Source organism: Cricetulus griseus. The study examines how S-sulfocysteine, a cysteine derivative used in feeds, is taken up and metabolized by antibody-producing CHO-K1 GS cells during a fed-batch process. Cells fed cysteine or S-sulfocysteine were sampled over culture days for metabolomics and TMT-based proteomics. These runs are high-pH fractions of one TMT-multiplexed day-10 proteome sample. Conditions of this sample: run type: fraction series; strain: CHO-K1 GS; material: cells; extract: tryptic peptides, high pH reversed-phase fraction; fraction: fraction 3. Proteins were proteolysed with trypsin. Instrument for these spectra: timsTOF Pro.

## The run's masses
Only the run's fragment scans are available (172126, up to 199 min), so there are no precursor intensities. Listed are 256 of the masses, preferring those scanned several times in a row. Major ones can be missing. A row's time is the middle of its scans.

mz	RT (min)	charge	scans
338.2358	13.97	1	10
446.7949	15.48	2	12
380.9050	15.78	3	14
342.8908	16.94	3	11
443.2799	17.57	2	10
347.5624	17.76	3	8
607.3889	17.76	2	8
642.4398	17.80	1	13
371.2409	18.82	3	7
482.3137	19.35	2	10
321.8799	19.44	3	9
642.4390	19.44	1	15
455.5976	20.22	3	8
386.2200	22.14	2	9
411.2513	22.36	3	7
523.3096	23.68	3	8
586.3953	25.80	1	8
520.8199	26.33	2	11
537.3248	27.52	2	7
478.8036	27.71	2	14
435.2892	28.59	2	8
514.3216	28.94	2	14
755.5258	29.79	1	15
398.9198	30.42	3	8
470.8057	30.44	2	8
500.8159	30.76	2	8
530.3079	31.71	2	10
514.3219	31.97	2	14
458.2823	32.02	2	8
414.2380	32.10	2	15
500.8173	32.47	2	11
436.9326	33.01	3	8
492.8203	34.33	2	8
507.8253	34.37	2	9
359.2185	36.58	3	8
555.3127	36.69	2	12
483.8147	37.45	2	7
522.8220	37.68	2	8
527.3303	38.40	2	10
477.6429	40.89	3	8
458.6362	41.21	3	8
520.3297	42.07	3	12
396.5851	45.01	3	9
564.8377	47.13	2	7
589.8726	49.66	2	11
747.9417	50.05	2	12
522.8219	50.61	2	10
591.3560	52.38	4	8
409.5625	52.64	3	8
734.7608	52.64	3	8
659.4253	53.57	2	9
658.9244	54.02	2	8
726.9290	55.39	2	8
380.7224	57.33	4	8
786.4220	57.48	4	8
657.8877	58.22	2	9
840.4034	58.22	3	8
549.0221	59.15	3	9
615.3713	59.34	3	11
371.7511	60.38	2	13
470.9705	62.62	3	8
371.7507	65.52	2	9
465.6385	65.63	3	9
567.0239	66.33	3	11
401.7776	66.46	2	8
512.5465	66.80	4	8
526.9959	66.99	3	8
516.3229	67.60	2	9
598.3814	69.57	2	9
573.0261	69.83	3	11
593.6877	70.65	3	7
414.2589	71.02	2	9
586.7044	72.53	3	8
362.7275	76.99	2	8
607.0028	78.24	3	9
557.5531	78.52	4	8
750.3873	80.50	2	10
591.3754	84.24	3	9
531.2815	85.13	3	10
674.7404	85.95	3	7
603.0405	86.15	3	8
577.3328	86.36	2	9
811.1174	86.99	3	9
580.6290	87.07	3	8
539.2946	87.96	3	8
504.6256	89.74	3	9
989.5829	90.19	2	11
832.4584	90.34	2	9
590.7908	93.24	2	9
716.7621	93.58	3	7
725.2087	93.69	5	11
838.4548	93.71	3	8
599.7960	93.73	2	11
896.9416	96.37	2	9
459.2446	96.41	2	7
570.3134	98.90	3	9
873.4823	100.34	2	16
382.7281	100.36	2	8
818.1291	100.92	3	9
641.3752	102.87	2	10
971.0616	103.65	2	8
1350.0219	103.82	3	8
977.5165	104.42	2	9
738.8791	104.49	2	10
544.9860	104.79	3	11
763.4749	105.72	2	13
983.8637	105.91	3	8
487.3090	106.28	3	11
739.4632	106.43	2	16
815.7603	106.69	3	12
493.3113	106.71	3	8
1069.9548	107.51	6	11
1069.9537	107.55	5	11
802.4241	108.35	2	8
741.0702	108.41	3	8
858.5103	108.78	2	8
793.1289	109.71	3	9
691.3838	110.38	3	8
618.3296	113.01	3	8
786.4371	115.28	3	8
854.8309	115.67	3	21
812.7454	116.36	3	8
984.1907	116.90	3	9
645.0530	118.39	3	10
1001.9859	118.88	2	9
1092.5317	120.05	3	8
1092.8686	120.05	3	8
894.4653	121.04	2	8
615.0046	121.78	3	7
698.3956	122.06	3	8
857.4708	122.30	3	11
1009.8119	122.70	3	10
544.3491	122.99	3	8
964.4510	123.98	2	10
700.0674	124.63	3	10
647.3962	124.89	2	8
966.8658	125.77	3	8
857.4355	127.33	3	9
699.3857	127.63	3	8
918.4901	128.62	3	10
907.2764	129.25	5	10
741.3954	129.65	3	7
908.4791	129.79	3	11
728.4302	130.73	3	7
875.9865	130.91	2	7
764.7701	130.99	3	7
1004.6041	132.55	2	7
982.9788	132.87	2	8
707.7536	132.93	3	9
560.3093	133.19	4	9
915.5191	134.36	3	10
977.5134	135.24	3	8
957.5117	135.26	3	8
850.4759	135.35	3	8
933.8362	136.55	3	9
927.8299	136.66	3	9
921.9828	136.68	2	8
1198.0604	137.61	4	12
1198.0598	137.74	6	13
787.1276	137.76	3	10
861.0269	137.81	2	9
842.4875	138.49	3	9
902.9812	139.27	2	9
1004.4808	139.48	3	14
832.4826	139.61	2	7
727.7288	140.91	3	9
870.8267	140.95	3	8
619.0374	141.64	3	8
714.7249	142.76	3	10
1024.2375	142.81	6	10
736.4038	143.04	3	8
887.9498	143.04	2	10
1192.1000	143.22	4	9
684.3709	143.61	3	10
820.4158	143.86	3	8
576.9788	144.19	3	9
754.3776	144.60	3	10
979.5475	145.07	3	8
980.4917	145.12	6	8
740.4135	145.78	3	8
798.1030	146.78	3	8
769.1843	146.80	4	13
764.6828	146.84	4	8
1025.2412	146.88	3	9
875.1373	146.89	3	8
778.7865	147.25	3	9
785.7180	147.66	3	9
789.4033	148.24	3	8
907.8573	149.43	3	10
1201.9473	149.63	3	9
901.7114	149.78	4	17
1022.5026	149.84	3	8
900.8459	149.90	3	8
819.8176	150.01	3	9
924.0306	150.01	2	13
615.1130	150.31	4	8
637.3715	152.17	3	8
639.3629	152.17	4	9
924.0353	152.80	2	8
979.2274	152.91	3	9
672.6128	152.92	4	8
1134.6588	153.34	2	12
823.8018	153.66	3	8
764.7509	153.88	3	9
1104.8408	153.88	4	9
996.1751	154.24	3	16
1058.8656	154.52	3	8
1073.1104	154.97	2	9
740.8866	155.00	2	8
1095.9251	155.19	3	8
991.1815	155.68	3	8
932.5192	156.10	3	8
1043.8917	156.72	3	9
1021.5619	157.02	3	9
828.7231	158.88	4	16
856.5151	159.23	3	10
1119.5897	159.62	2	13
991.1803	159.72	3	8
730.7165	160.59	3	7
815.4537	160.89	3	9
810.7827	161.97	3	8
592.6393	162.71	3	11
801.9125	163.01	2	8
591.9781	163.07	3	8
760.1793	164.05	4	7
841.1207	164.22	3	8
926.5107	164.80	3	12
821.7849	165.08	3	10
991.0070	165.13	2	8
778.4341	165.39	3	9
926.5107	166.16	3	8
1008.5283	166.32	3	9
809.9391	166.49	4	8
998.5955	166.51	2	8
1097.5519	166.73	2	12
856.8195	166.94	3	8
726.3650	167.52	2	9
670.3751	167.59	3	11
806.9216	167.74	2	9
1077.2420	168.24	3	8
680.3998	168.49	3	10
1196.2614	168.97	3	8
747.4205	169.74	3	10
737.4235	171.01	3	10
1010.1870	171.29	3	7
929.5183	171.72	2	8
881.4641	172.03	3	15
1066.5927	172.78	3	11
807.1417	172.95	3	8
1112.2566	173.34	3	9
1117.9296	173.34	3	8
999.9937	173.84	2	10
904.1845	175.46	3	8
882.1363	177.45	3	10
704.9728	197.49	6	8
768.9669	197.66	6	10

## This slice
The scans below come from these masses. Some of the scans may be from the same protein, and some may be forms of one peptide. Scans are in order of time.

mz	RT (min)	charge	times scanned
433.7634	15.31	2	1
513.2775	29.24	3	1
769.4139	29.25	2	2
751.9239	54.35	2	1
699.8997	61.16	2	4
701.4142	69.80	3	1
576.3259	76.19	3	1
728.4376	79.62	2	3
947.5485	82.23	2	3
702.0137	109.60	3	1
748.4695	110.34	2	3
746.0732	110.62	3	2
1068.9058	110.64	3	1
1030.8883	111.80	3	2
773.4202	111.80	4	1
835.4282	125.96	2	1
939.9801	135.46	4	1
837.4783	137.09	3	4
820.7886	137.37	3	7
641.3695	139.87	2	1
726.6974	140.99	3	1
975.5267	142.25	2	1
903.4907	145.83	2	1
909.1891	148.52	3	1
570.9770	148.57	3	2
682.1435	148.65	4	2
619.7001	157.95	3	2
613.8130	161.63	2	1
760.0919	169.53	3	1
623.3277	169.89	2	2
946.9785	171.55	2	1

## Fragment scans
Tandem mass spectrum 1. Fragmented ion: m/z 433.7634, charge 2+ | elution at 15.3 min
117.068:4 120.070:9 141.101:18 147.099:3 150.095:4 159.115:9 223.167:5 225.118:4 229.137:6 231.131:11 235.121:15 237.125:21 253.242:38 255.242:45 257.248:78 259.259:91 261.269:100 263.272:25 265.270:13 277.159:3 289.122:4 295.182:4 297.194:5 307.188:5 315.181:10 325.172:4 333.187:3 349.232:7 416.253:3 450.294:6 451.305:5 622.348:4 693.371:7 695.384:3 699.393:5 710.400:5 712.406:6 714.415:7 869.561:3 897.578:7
Putative peptide: unidentified

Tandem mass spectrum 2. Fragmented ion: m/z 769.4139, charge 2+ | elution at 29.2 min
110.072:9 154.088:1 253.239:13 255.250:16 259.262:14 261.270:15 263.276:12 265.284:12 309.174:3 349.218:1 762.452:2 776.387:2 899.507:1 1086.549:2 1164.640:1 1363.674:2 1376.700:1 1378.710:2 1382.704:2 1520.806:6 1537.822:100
Putative peptide: [TMTpro]-FGGPVHHQAQR, probability 90%
Source protein: ELAV-like protein (I79_013537, G3HRR5)
Fragment ions: imm(H) (110.072) | b5 (762.452) | y6 (776.387) | b6 (899.507) | y10 (1086.549) | b8 (1164.640)

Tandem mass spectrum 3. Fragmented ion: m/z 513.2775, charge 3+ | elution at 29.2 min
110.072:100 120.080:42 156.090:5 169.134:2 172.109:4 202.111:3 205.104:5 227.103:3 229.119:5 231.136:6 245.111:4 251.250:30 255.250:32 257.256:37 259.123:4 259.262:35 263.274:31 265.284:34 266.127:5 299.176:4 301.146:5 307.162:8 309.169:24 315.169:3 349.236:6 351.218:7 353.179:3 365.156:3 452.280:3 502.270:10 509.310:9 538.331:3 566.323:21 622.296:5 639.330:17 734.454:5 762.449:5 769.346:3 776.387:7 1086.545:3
The same neutral mass as scan 2, in a different charge state and at about the same time. Recurring here: that scan's b5, y6 and y10.
Putative peptide: [TMTpro]-FGGPVHHQAQR, probability 90%
Source protein: ELAV-like protein (I79_013537, G3HRR5)
Fragment ions: imm(H) (110.072) | imm(F) (120.080) | b1 (452.280) | y4 (502.270) | a3 (538.331) | b3 (566.323) | y5-NH3 (622.296) | y5 (639.330) | b5 (762.449) | y6 (776.387) | y10 (1086.545)

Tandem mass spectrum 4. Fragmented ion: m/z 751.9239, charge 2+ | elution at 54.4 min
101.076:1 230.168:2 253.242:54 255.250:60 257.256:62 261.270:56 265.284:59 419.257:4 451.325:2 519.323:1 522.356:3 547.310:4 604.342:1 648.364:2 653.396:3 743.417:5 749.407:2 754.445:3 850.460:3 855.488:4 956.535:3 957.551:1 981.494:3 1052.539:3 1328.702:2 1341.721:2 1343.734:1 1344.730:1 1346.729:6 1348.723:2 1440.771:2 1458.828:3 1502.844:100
Putative peptide: [TMTpro]-NQTTTMAK[TMTpro], probability 90%
Source protein: Nuclear pore complex protein Nup54 (Nup54, A0A9J7F048)
Fragment ions: b1 (419.257) | y1 (451.325) | a2 (519.323) | y2 (522.356) | b2 (547.310) | b3 (648.364) | y3 (653.396) | parent-NH3(2+) (743.417) | b4 (749.407) | y4 (754.445) | b5 (850.460) | y5 (855.488) | y6 (956.535) | b6 (981.494) | b7 (1052.539) | parent (1502.844)

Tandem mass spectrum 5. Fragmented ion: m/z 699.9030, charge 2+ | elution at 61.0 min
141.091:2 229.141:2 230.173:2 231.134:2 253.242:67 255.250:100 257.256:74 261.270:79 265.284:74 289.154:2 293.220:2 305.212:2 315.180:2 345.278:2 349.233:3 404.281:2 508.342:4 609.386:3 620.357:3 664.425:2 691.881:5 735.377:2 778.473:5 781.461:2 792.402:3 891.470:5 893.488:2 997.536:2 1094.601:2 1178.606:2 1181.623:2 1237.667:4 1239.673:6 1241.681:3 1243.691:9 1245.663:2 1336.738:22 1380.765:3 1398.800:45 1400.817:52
Putative peptide: [TMTpro]-C[Carbamidomethyl]GVNGVGK[TMTpro], probability 70%
Source protein: Signal recognition particle receptor subunit alpha (Srpra, G3HFJ5), if the peptide is right
Fragment ions: whole tag (305.212) | y2 (508.342) | y4 (664.425) | b4 (735.377) | y5 (778.473) | b5 (792.402) | b6 (891.470) | parent (1398.800)

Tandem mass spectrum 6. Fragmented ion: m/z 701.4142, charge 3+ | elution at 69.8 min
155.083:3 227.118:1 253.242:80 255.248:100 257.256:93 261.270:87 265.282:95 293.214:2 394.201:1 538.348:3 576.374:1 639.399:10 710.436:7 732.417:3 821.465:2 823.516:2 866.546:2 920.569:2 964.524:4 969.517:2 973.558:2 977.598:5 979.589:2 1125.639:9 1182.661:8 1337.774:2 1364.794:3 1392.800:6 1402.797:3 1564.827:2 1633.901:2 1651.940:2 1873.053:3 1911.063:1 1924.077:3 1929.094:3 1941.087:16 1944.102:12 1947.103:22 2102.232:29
Putative peptide: [TMTpro]-K[TMTpro]EGSDGPLATSK[TMTpro], probability 90%
Source protein: Signal recognition particle receptor subunit alpha (Srpra, G3HFJ5)
Fragment ions: y2 (538.348) | y3 (639.399) | y4 (710.436) | b9(2+) (732.417) | y5 (823.516) | b2 (866.546) | y6 (920.569) | y7 (977.598) | b5 (1125.639) | b6 (1182.661) | a8 (1364.794) | b8 (1392.800) | b11-H2O (1633.901) | b11 (1651.940) | parent (2102.232)

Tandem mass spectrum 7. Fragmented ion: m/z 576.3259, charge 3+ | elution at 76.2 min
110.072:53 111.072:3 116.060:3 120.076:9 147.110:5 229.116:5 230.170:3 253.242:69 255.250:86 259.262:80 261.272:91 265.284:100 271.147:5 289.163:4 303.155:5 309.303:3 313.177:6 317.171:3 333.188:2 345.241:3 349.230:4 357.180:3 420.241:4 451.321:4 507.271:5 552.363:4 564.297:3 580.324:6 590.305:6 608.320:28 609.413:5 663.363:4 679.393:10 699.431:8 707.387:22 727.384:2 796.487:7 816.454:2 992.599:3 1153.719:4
Putative peptide: [TMTpro]-DSTVHSPFTK[TMTpro], probability 99%
Source protein: Ubiquitin-associated protein 2-like isoform X29 (Ubap2l, A0A9J7JBD5)
Fragment ions: imm(H) (110.072) | b1 (420.241) | y1 (451.321) | b2 (507.271) | y2 (552.363) | a3 (580.324) | b3-H2O (590.305) | b3 (608.320) | a4 (679.393) | y3 (699.431) | b4 (707.387) | y4 (796.487)

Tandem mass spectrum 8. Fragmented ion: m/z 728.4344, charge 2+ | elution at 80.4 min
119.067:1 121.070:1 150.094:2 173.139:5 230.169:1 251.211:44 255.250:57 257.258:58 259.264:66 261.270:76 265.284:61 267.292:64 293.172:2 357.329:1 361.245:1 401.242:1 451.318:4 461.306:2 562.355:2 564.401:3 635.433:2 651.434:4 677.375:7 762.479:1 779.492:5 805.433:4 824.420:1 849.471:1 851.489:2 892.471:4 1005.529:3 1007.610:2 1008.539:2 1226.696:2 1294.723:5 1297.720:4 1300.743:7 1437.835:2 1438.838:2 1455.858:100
Putative peptide: [TMTpro]-GSLDQSLK[TMTpro], probability 90%
Source protein: Nucleoporin NUP188 (LOC100753702, A0A8C2MUP0)
Fragment ions: y1 (451.318) | b3 (562.355) | y2 (564.401) | y3 (651.434) | b4 (677.375) | y4 (779.492) | b5 (805.433) | b6 (892.471) | y6 (1007.610) | parent (1455.858)

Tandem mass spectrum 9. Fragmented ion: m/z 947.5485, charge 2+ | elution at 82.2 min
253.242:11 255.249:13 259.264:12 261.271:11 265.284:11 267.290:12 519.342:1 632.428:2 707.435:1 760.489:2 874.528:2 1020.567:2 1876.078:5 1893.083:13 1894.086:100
Putative peptide: [TMTpro]-TIIQNPTDQQK[TMTpro], probability 90%
Source protein: Proliferation-associated protein 2G4 (Pa2g4, G3HRK0)
Fragment ions: b2 (519.342) | b3 (632.428) | y3 (707.435) | b4 (760.489) | b5 (874.528) | y6 (1020.567) | parent (1894.086)

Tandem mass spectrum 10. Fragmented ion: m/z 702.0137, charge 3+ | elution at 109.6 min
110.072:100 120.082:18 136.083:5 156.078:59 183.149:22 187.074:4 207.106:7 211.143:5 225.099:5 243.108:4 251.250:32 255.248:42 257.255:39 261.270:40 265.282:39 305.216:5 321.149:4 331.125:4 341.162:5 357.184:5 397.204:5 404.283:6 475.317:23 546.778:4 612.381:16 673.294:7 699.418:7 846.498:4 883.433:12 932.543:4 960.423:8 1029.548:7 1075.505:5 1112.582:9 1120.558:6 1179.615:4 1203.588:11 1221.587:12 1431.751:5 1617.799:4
Putative peptide: [TMTpro]-VAHSFNC[Carbamidomethyl]TPIEGMLSH, probability 99%
Source protein: Proliferation-associated protein 2G4 (Pa2g4, G3HRK0)
Fragment ions: imm(H) (110.072) | imm(F) (120.082) | y1 (156.078) | internal-PI-CO (183.149) | internal-PI (211.143) | y2-H2O (225.099) | y2 (243.108) | whole tag (305.216) | b1 (404.283) | b2 (475.317) | b3 (612.381) | y6 (673.294) | b4 (699.418) | y8 (883.433) | b7 (1120.558) | b8-H2O (1203.588) | b8 (1221.587) | b10 (1431.751) | b12 (1617.799)

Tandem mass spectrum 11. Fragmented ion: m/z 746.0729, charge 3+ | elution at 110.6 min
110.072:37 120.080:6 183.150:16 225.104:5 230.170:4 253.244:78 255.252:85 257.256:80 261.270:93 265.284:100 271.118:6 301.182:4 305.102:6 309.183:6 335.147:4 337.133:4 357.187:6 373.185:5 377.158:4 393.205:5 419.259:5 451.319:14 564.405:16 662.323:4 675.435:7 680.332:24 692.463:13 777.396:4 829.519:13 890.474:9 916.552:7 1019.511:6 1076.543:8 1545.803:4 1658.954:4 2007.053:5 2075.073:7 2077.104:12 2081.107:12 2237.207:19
Putative peptide: [TMTpro]-NC[Carbamidomethyl]TPIEGMLSHQLK[TMTpro], probability 99%
Source protein: Proliferation-associated protein 2G4 (Pa2g4, G3HRK0)
Fragment ions: imm(H) (110.072) | b1 (419.259) | y1 (451.319) | y2 (564.405) | b3-H2O (662.323) | y3-NH3 (675.435) | b3 (680.332) | y3 (692.463) | b4 (777.396) | y4 (829.519) | b5 (890.474) | y5 (916.552) | b6 (1019.511) | b7 (1076.543)

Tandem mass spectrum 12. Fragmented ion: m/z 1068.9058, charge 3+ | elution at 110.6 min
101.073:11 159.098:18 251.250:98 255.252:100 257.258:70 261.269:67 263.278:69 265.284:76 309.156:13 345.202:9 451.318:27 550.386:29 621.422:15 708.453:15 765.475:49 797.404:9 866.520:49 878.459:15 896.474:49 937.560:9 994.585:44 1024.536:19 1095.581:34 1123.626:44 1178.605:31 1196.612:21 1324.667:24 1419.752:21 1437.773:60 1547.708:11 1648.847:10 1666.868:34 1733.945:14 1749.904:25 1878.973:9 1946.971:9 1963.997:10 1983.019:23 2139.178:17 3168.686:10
Putative peptide: [TMTpro]-NGFSSVQATQLQTTQSVEGATGSAVK[TMTpro], probability 99%
Source protein: Ubiquitin-associated protein 2-like isoform X29 (Ubap2l, A0A9J7JBD5)
Fragment ions: y1 (451.318) | y2 (550.386) | y3 (621.422) | y4 (708.453) | y5 (765.475) | b5 (797.404) | y6 (866.520) | b6-H2O (878.459) | b6 (896.474) | y7 (937.560) | y8 (994.585) | b7 (1024.536) | b8 (1095.581) | y9 (1123.626) | b9-H2O (1178.605) | b9 (1196.612) | b10 (1324.667) | b11-H2O (1419.752) | b11 (1437.773) | b13-H2O (1648.847) | b13 (1666.868) | b14-H2O (1749.904) | b16 (1983.019)

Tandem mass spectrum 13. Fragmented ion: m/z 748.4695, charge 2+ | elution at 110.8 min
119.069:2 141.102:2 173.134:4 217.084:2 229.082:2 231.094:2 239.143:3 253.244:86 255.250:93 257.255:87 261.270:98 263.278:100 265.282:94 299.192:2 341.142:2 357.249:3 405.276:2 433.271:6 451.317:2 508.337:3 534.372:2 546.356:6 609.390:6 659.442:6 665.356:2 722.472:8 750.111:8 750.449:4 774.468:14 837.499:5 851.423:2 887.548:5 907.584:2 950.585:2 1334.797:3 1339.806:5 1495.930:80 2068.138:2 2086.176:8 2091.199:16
Putative peptide: [TMTpro]-QLIDITGK[TMTpro], probability 90%
Source protein: Ubiquitin-associated protein 2-like isoform X29 (Ubap2l, A0A9J7JBD5)
Fragment ions: a1 (405.276) | b1 (433.271) | y1 (451.317) | y2 (508.337) | b2 (546.356) | y3 (609.390) | b3 (659.442) | y4 (722.472) | b4 (774.468) | y5 (837.499) | b5 (887.548) | y6 (950.585) | parent (1495.930)

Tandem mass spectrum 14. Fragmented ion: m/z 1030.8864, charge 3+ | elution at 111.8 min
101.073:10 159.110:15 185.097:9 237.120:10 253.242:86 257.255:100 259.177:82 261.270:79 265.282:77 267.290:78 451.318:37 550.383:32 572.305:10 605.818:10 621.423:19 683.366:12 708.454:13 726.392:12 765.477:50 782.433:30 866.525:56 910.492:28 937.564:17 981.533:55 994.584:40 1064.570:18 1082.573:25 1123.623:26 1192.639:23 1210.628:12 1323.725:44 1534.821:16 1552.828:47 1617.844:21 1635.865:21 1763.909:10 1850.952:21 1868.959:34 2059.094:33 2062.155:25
Relative to scan 12, the neutral mass is about 114.06 Da lighter. Shared peaks include scan 12's y2, y3, y4, y5, y6, y7, y8 and y9. Shifted by that mass: that scan's b6 to 782.433 (b5 here), b7 to 910.492 (b6 here), b8 to 981.533 (b7 here), b9 to 1082.573 (b8 here), b10 to 1210.628 (b9 here).
Putative peptide: [TMTpro]-GFSSVQATQLQTTQSVEGATGSAVK[TMTpro], probability 99%
Source protein: Ubiquitin-associated protein 2-like isoform X29 (Ubap2l, A0A9J7JBD5)
Fragment ions: y1 (451.318) | y2 (550.383) | y3 (621.423) | b4 (683.366) | y4 (708.454) | y5 (765.477) | b5 (782.433) | y6 (866.525) | b6 (910.492) | y7 (937.564) | b7 (981.533) | y8 (994.584) | b8-H2O (1064.570) | b8 (1082.573) | y9 (1123.623) | b9 (1210.628) | b10 (1323.725) | b12-H2O (1534.821) | b12 (1552.828) | b13-H2O (1635.865) | b14-H2O (1763.909) | b15-H2O (1850.952) | b15 (1868.959)

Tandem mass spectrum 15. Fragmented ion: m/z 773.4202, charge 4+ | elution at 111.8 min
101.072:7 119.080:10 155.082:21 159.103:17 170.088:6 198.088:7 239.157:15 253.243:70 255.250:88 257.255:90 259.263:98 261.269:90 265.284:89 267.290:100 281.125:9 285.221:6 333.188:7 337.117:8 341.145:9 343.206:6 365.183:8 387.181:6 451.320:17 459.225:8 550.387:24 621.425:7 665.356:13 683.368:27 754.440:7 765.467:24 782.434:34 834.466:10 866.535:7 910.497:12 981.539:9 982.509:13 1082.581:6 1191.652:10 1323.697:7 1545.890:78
The same neutral mass as scan 14, in a different charge state and at about the same time. The peaks in common include scan 14's b6, b7, b8, y1, y2, y3, y5 and y6.
Putative peptide: [TMTpro]-GFSSVQATQLQTTQSVEGATGSAVK[TMTpro], probability 90%
Source protein: Ubiquitin-associated protein 2-like isoform X29 (Ubap2l, A0A9J7JBD5)
Fragment ions: imm(Q) (101.072) | y1 (451.320) | y2 (550.387) | y3 (621.425) | b4-H2O (665.356) | b4 (683.368) | a5 (754.440) | y5 (765.467) | b5 (782.434) | y6 (866.535) | b6 (910.497) | b7 (981.539) | b8 (1082.581)

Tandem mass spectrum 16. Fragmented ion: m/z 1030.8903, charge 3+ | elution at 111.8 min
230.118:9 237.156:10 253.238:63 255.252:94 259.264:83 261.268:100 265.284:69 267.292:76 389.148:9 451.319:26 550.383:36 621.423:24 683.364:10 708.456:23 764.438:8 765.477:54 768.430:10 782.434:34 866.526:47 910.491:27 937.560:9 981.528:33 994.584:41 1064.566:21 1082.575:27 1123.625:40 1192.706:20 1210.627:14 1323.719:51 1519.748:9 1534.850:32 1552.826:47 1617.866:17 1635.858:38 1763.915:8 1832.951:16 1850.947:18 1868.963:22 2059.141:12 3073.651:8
The same neutral mass as scan 15, at another charge and at about the same time. The peaks in common include scan 15's b6, b7, b8, y1, y2, y3, y5 and y6.
Putative peptide: [TMTpro]-GFSSVQATQLQTTQSVEGATGSAVK[TMTpro], probability 99%
Source protein: Ubiquitin-associated protein 2-like isoform X29 (Ubap2l, A0A9J7JBD5)
Fragment ions: y1 (451.319) | y2 (550.383) | y3 (621.423) | b4 (683.364) | y4 (708.456) | y5 (765.477) | b5 (782.434) | y6 (866.526) | b6 (910.491) | y7 (937.560) | b7 (981.528) | y8 (994.584) | b8-H2O (1064.566) | b8 (1082.575) | y9 (1123.625) | b9 (1210.627) | b10 (1323.719) | b12 (1552.826) | b13-H2O (1635.858) | b14-H2O (1763.915) | b15-H2O (1850.947) | b15 (1868.963)

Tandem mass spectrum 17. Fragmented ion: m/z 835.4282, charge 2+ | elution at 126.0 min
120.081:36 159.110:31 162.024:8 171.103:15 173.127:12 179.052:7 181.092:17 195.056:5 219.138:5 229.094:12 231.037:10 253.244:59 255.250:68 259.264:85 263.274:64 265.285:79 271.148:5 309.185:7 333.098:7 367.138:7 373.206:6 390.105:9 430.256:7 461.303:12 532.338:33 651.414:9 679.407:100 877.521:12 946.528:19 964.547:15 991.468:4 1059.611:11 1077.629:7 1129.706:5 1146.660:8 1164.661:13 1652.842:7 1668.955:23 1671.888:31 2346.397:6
Putative peptide: [TMTpro]-GVAFPTSISVNNC[Carbamidomethyl], probability 99%
Source protein: Proliferation-associated protein 2G4 (Pa2g4, G3HRK0)
Fragment ions: imm(F) (120.081) | y1 (179.052) | y3-NH3 (390.105) | b2 (461.303) | b3 (532.338) | a4 (651.414) | b4 (679.407) | b6 (877.521) | b7-H2O (946.528) | b7 (964.547) | y9 (991.468) | b8-H2O (1059.611) | b8 (1077.629) | b9-H2O (1146.660) | b9 (1164.661)

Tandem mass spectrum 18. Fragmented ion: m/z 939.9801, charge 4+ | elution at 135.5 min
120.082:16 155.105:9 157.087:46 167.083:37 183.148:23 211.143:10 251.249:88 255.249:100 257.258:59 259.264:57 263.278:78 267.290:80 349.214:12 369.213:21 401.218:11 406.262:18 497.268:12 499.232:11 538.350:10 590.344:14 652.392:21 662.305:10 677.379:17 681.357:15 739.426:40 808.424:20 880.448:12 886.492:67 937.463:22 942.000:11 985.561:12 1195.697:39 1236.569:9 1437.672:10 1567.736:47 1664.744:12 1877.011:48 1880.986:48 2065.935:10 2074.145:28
Putative peptide: [TMTpro]-TPSSMENDSSNLDPSQAPSLAQPLVFSNSK[TMTpro], probability 90%
Source protein: Ubiquitin-associated protein 2-like isoform X29 (Ubap2l, A0A9J7JBD5)
Fragment ions: imm(F) (120.082) | internal-APSL (369.213) | b1 (406.262) | internal-PSLAQ (497.268) | y2 (538.350) | b3 (590.344) | y3 (652.392) | b4 (677.379) | y4 (739.426) | b5 (808.424) | y5 (886.492) | b6 (937.463) | y6 (985.561) | y8 (1195.697) | b12 (1567.736) | b13-H2O (1664.744) | b17 (2065.935)

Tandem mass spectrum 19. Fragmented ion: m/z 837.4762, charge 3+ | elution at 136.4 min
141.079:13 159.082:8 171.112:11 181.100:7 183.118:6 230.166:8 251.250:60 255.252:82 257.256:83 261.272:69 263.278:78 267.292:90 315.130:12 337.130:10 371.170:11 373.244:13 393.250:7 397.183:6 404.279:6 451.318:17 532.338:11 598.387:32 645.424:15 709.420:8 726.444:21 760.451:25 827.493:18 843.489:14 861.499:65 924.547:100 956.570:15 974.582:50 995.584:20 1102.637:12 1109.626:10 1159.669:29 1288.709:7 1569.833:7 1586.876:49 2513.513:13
Putative peptide: [TMTpro]-VQLDTIQGELNAPTQFK[TMTpro], probability 99%
Source protein: Nuclear pore complex protein Nup54 (Nup54, A0A9J7F048)
Fragment ions: internal-QGE (315.130) | b1 (404.279) | y1 (451.318) | b2 (532.338) | y2 (598.387) | b3 (645.424) | y3-NH3 (709.420) | y3 (726.444) | b4 (760.451) | y4 (827.493) | b5-H2O (843.489) | b5 (861.499) | y5 (924.547) | b6-H2O (956.570) | b6 (974.582) | y6 (995.584) | b7 (1102.637) | y7 (1109.626) | b8 (1159.669) | b9 (1288.709) | b12-NH3 (1569.833) | b12 (1586.876)

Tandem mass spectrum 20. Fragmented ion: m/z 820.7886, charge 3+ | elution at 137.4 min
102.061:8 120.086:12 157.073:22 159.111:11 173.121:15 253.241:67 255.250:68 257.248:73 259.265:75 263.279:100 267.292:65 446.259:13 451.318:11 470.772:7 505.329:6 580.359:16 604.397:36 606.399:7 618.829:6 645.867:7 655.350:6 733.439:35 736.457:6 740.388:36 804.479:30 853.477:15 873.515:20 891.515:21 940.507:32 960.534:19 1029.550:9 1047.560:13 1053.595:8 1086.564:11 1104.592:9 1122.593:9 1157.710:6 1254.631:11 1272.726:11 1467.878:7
Putative peptide: [TMTpro]-SLVEASSSGVSVLSLC[Carbamidomethyl]EK[TMTpro], probability 99%
Source protein: Proliferation-associated protein 2G4 (Pa2g4, G3HRK0)
Fragment ions: y1 (451.318) | b2 (505.329) | y2 (580.359) | b3 (604.397) | b4 (733.439) | y3 (740.388) | b5 (804.479) | y4 (853.477) | b6 (891.515) | y5 (940.507) | b7-H2O (960.534) | b8-H2O (1047.560) | y6 (1053.595) | b9-H2O (1104.592) | b9 (1122.593)

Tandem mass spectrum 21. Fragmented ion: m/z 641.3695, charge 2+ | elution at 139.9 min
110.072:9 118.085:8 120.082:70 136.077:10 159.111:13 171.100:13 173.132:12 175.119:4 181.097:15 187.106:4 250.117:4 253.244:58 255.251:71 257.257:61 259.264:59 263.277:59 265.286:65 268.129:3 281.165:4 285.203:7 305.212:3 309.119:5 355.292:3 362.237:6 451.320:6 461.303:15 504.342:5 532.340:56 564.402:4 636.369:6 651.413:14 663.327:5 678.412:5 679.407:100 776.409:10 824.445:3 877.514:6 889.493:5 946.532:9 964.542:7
Relative to scan 17, the neutral mass is about 388.12 Da lighter. Recurring here: scan 17's b2, b3, b4, b6 and b7.
Putative peptide: [TMTpro]-GVAFPTSISV, probability 99%
Source protein: Proliferation-associated protein 2G4 (Pa2g4, G3HRK0)
Fragment ions: y1 (118.085) | imm(F) (120.082) | y2-H2O (187.106) | whole tag (305.212) | b1 (362.237) | b2 (461.303) | a3 (504.342) | b3 (532.340) | a4 (651.413) | b4 (679.407) | b6 (877.514) | b7-H2O (946.532) | b7 (964.542)

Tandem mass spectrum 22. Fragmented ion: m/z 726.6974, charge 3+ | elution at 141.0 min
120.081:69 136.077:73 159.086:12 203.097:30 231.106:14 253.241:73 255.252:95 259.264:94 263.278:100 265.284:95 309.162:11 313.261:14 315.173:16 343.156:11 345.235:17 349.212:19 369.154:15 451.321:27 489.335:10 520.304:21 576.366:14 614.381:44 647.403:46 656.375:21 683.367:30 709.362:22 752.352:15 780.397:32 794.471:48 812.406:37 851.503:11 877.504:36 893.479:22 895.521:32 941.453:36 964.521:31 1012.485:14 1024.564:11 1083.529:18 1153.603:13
Putative peptide: [TMTpro]-TNYEEAAMAIASLNGYR, probability 99%
Source protein: ELAV-like protein (I79_013537, G3HRR5)
Fragment ions: imm(Y) (136.077) | b2 (520.304) | b3 (683.367) | y6 (709.362) | y7 (780.397) | b4 (812.406) | y8 (893.479) | b5 (941.453) | y9 (964.521) | b6 (1012.485) | b7 (1083.529)

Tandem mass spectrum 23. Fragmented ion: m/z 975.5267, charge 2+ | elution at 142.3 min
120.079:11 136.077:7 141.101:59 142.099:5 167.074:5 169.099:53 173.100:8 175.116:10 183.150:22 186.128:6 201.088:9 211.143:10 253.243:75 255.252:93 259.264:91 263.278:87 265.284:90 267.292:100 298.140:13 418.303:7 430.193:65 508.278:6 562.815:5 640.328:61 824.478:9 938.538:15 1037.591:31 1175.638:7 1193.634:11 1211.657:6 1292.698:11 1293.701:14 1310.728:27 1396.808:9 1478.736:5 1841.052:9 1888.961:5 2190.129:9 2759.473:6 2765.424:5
Putative peptide: [TMTpro]-IFTASNVSSVPLPAEN, probability 90%
Source protein: Ubiquitin-associated protein 2-like isoform X29 (Ubap2l, A0A9J7JBD5)
Fragment ions: imm(F) (120.079) | internal-PAE (298.140) | b1 (418.303) | y4 (430.193) | internal-PLPAE (508.278) | y6 (640.328) | b5 (824.478) | b6 (938.538) | b7 (1037.591) | b9-H2O (1193.634) | b9 (1211.657) | b10-H2O (1292.698) | b10-NH3 (1293.701) | b10 (1310.728)

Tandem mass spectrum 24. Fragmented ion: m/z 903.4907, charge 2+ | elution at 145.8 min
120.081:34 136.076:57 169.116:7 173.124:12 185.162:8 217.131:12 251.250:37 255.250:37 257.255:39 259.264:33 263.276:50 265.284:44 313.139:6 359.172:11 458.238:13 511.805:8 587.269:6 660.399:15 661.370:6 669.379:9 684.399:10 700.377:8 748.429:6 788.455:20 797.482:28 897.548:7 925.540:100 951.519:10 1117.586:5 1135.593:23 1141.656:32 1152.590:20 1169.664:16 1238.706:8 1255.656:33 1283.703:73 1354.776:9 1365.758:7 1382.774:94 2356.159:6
Putative peptide: [TMTpro]-HELLQPFNVLYE, probability 99%
Source protein: Proliferation-associated protein 2G4 (Pa2g4, G3HRK0)
Fragment ions: imm(F) (120.081) | imm(Y) (136.076) | internal-PFN (359.172) | internal-PFNV (458.238) | b6(2+) (511.805) | b3 (684.399) | b10(2+) (748.429) | b4 (797.482) | a5 (897.548) | b5 (925.540) | b7 (1169.664) | b8 (1283.703) | a9 (1354.776) | b9-NH3 (1365.758) | b9 (1382.774)

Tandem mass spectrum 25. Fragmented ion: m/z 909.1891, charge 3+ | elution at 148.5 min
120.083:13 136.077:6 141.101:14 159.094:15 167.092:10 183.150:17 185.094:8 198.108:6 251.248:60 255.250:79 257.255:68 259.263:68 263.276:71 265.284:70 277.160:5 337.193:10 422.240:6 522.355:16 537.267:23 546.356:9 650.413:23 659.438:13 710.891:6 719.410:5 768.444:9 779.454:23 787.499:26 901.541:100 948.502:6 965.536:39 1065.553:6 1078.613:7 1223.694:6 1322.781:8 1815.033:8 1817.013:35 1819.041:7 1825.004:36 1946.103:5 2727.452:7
Putative peptide: [TMTpro]-QLLQNPPAGVDPIIWEQAK[TMTpro], probability 99%
Source protein: Nuclear pore complex protein Nup54 (Nup54, A0A9J7F048)
Fragment ions: imm(W) (159.094) | internal-PPAGV (422.240) | y2 (522.355) | internal-PPAGVD (537.267) | b2 (546.356) | y3 (650.413) | b3 (659.438) | y4 (779.454) | b4 (787.499) | b5 (901.541) | y5-NH3 (948.502) | y5 (965.536) | y6 (1078.613) | b9 (1223.694) | b10 (1322.781) | y14 (1825.004)

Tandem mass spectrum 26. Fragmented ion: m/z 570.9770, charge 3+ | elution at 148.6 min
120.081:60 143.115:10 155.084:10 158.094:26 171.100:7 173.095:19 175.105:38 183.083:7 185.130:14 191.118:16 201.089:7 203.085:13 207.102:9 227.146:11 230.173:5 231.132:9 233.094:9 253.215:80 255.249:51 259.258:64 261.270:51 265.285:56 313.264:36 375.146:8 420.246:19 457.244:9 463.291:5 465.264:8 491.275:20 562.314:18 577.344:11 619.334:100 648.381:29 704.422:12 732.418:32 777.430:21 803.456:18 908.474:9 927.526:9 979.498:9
Putative peptide: [TMTpro]-DAAGIAMEAIAFAR, probability 99%
Source protein: Signal recognition particle receptor subunit alpha (Srpra, G3HFJ5)
Fragment ions: imm(F) (120.081) | y1-NH3 (158.094) | b1 (420.246) | b2 (491.275) | b3 (562.314) | y5 (577.344) | b4 (619.334) | y6 (648.381) | a5 (704.422) | b5 (732.418) | y7 (777.430) | b6 (803.456) | y8 (908.474) | y9 (979.498)

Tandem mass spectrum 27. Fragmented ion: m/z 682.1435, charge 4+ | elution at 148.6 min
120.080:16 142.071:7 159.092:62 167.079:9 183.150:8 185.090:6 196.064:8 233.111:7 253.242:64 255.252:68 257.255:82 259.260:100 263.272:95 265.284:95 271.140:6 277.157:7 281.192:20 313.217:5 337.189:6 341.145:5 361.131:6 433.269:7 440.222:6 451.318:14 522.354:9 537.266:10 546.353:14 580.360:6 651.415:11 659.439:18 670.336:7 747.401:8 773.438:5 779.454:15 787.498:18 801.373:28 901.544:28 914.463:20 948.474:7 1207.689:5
Same neutral mass as scan 25, in a different charge state and at about the same time. The peaks in common include that scan's b2, b3, b4, b5, y2 and y4.
Putative peptide: [TMTpro]-QLLQNPPAGVDPIIWEQAK[TMTpro], probability 90%
Source protein: Nuclear pore complex protein Nup54 (Nup54, A0A9J7F048)
Fragment ions: imm(W) (159.092) | b1 (433.269) | y1 (451.318) | y2 (522.354) | internal-PPAGVD (537.266) | b2 (546.353) | b3 (659.439) | y4 (779.454) | b4 (787.498) | b5 (901.544)

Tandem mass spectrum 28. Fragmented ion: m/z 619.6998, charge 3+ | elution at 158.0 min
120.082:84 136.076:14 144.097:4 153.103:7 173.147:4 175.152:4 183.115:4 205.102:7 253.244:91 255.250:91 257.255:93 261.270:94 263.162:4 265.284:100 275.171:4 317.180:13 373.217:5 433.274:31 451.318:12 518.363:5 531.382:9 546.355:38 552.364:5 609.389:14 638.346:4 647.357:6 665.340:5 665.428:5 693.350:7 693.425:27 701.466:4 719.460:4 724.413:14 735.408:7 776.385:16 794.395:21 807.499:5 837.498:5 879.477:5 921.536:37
Putative peptide: [TMTpro]-QLFLDVLDGTK[TMTpro], probability 99%
Source protein: Nucleoporin NUP188 (LOC100753702, A0A8C2MUP0)
Fragment ions: imm(F) (120.082) | b1 (433.274) | y1 (451.318) | a2 (518.363) | b2 (546.355) | y2 (552.364) | y3 (609.389) | a3 (665.428) | b3 (693.425) | y4 (724.413) | y5 (837.498) | b5 (921.536)

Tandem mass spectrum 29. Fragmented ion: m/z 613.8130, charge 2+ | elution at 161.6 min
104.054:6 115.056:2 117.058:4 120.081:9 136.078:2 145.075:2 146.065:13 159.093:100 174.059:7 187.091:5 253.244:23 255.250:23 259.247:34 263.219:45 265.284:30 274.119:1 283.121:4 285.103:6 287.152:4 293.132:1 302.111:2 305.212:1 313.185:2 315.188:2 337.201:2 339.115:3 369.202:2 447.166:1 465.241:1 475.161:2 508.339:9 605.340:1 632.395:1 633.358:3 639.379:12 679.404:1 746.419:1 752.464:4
Putative peptide: [Acetyl]-MDWLMGK[TMTpro], probability 98%
Source protein: MOB kinase activator 2 (Mob2, A0A8C2M7E4)
Fragment ions: imm(M) (104.054) | a1 (146.065) | imm(W) (159.093) | b1 (174.059) | internal-DW-CO (274.119) | internal-DW (302.111) | whole tag (305.212) | a3 (447.166) | b3 (475.161) | y2 (508.339) | y3 (639.379) | y4 (752.464)

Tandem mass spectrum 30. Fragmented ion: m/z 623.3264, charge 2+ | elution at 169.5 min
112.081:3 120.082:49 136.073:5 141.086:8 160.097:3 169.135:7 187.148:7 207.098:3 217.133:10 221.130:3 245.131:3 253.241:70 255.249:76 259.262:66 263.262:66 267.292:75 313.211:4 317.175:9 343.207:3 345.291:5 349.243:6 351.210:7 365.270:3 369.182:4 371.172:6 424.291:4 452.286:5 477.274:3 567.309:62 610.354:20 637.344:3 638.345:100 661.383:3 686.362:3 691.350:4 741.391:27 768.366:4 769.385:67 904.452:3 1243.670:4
Putative peptide: [TMTpro]-FDAMPFTL, probability 90%
Source protein: Proliferation-associated protein 2G4 (Pa2g4, G3HRK0)
Fragment ions: imm(F) (120.082) | a1 (424.291) | b1 (452.286) | y4 (477.274) | b2 (567.309) | a3 (610.354) | b3 (638.345) | a4 (741.391) | b4 (769.385)

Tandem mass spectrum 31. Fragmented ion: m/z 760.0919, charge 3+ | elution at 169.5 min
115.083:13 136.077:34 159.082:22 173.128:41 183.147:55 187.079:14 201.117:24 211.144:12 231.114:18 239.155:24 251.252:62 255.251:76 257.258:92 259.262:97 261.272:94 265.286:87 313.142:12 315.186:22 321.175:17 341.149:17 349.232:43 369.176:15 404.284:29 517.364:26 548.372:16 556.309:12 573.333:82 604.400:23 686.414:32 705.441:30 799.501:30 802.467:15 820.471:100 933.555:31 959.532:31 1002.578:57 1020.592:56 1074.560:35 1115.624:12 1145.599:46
Putative peptide: [TMTpro]-VISTDLSIADC[Carbamidomethyl]LLPITSR, probability 99%
Source protein: Nucleoporin NUP188 (LOC100753702, A0A8C2MUP0)
Fragment ions: internal-LP-CO (183.147) | internal-LP (211.144) | b1 (404.284) | b2 (517.364) | y5-NH3 (556.309) | y5 (573.333) | b3 (604.400) | y6 (686.414) | b4 (705.441) | y7 (799.501) | b5-H2O (802.467) | b5 (820.471) | b6 (933.555) | y8 (959.532) | b7-H2O (1002.578) | b7 (1020.592) | y9 (1074.560) | y10 (1145.599)

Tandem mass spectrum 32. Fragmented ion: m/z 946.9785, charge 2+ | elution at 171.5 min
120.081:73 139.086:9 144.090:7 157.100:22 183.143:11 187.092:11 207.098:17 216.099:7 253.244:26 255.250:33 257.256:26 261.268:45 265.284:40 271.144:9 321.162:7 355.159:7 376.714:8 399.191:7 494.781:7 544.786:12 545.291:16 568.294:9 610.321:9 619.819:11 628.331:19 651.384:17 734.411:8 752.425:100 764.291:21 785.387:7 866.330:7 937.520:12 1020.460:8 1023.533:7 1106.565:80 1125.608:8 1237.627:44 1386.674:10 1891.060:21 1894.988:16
Putative peptide: [TMTpro]-QAFTPSSTMMEVFL, probability 60%
Source protein: Ubiquitin-associated protein 2-like isoform X29 (Ubap2l, A0A9J7JBD5), if the peptide is right
Fragment ions: imm(F) (120.081) | b3 (651.384) | b4-H2O (734.411) | b4 (752.425) | b7 (1023.533) | b8-H2O (1106.565) | b9-H2O (1237.627) | b10 (1386.674)

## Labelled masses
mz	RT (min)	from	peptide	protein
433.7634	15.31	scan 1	unknown	-
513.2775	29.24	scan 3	[TMTpro]-FGGPVHHQAQR	ELAV-like protein (G3HRR5)
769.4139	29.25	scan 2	[TMTpro]-FGGPVHHQAQR	ELAV-like protein (G3HRR5)
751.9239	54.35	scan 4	[TMTpro]-NQTTTMAK[TMTpro]	Nup54
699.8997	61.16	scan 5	[TMTpro]-C[Carbamidomethyl]GVNGVGK[TMTpro] (uncertain)	Srpra, if the peptide is right
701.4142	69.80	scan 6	[TMTpro]-K[TMTpro]EGSDGPLATSK[TMTpro]	Srpra
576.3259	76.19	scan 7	[TMTpro]-DSTVHSPFTK[TMTpro]	Ubap2l
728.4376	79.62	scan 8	[TMTpro]-GSLDQSLK[TMTpro]	Nucleoporin NUP188 (A0A8C2MUP0)
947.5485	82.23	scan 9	[TMTpro]-TIIQNPTDQQK[TMTpro]	Pa2g4
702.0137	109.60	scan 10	[TMTpro]-VAHSFNC[Carbamidomethyl]TPIEGMLSH	Pa2g4
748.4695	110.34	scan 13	[TMTpro]-QLIDITGK[TMTpro]	Ubap2l
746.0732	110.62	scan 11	[TMTpro]-NC[Carbamidomethyl]TPIEGMLSHQLK[TMTpro]	Pa2g4
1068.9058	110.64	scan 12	[TMTpro]-NGFSSVQATQLQTTQSVEGATGSAVK[TMTpro]	Ubap2l
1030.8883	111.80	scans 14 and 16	[TMTpro]-GFSSVQATQLQTTQSVEGATGSAVK[TMTpro]	Ubap2l
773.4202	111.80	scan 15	[TMTpro]-GFSSVQATQLQTTQSVEGATGSAVK[TMTpro]	Ubap2l
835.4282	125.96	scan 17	[TMTpro]-GVAFPTSISVNNC[Carbamidomethyl]	Pa2g4
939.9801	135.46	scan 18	[TMTpro]-TPSSMENDSSNLDPSQAPSLAQPLVFSNSK[TMTpro]	Ubap2l
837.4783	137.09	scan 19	[TMTpro]-VQLDTIQGELNAPTQFK[TMTpro]	Nup54
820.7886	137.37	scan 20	[TMTpro]-SLVEASSSGVSVLSLC[Carbamidomethyl]EK[TMTpro]	Pa2g4
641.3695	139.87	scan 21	[TMTpro]-GVAFPTSISV	Pa2g4
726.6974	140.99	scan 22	[TMTpro]-TNYEEAAMAIASLNGYR	ELAV-like protein (G3HRR5)
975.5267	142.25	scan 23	[TMTpro]-IFTASNVSSVPLPAEN	Ubap2l
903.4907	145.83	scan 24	[TMTpro]-HELLQPFNVLYE	Pa2g4
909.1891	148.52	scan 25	[TMTpro]-QLLQNPPAGVDPIIWEQAK[TMTpro]	Nup54
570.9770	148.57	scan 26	[TMTpro]-DAAGIAMEAIAFAR	Srpra
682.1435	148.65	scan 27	[TMTpro]-QLLQNPPAGVDPIIWEQAK[TMTpro]	Nup54
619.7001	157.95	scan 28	[TMTpro]-QLFLDVLDGTK[TMTpro]	Nucleoporin NUP188 (A0A8C2MUP0)
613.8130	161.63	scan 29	[Acetyl]-MDWLMGK[TMTpro]	Mob2
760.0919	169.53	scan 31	[TMTpro]-VISTDLSIADC[Carbamidomethyl]LLPITSR	Nucleoporin NUP188 (A0A8C2MUP0)
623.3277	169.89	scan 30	[TMTpro]-FDAMPFTL	Pa2g4
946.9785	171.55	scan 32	[TMTpro]-QAFTPSSTMMEVFL (uncertain)	Ubap2l, if the peptide is right

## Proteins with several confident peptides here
- Scans 2, 3 and 22: 2 peptides of ELAV-like protein (I79_013537, G3HRR5). These scans cover residues 199-209 and 302-318 of its 335 residues.
- Scans 4, 19, 25 and 27: 3 peptides of Nuclear pore complex protein Nup54 (Nup54, A0A9J7F048). These scans cover residues 351-369, 420-427 and 468-484 of its 563 residues.
- Scans 6 and 26: 2 peptides of Signal recognition particle receptor subunit alpha (Srpra, G3HFJ5). These scans cover residues 174-185 and 495-508 of its 636 residues. Scan 5 may belong here too.
- Scans 7, 12, 13, 14, 15, 16, 18 and 23: 6 peptides of Ubiquitin-associated protein 2-like isoform X29 (Ubap2l, A0A9J7JBD5). These scans cover residues 56-63, 289-304, 322-351, 442-451 and 650-675 of its 1135 residues. Scan 32 may belong here too.
- Scans 8, 28 and 31: 3 peptides of Nucleoporin NUP188 (LOC100753702, A0A8C2MUP0). These scans cover residues 640-657, 1118-1125 and 1196-1206 of its 1826 residues.
- Scans 9, 10, 11, 17, 20, 21, 24 and 30: 8 peptides of Proliferation-associated protein 2G4 (Pa2g4, G3HRK0). These scans cover residues 34-51, 73-85, 173-191, 200-210, 273-280 and 299-310 of its 394 residues.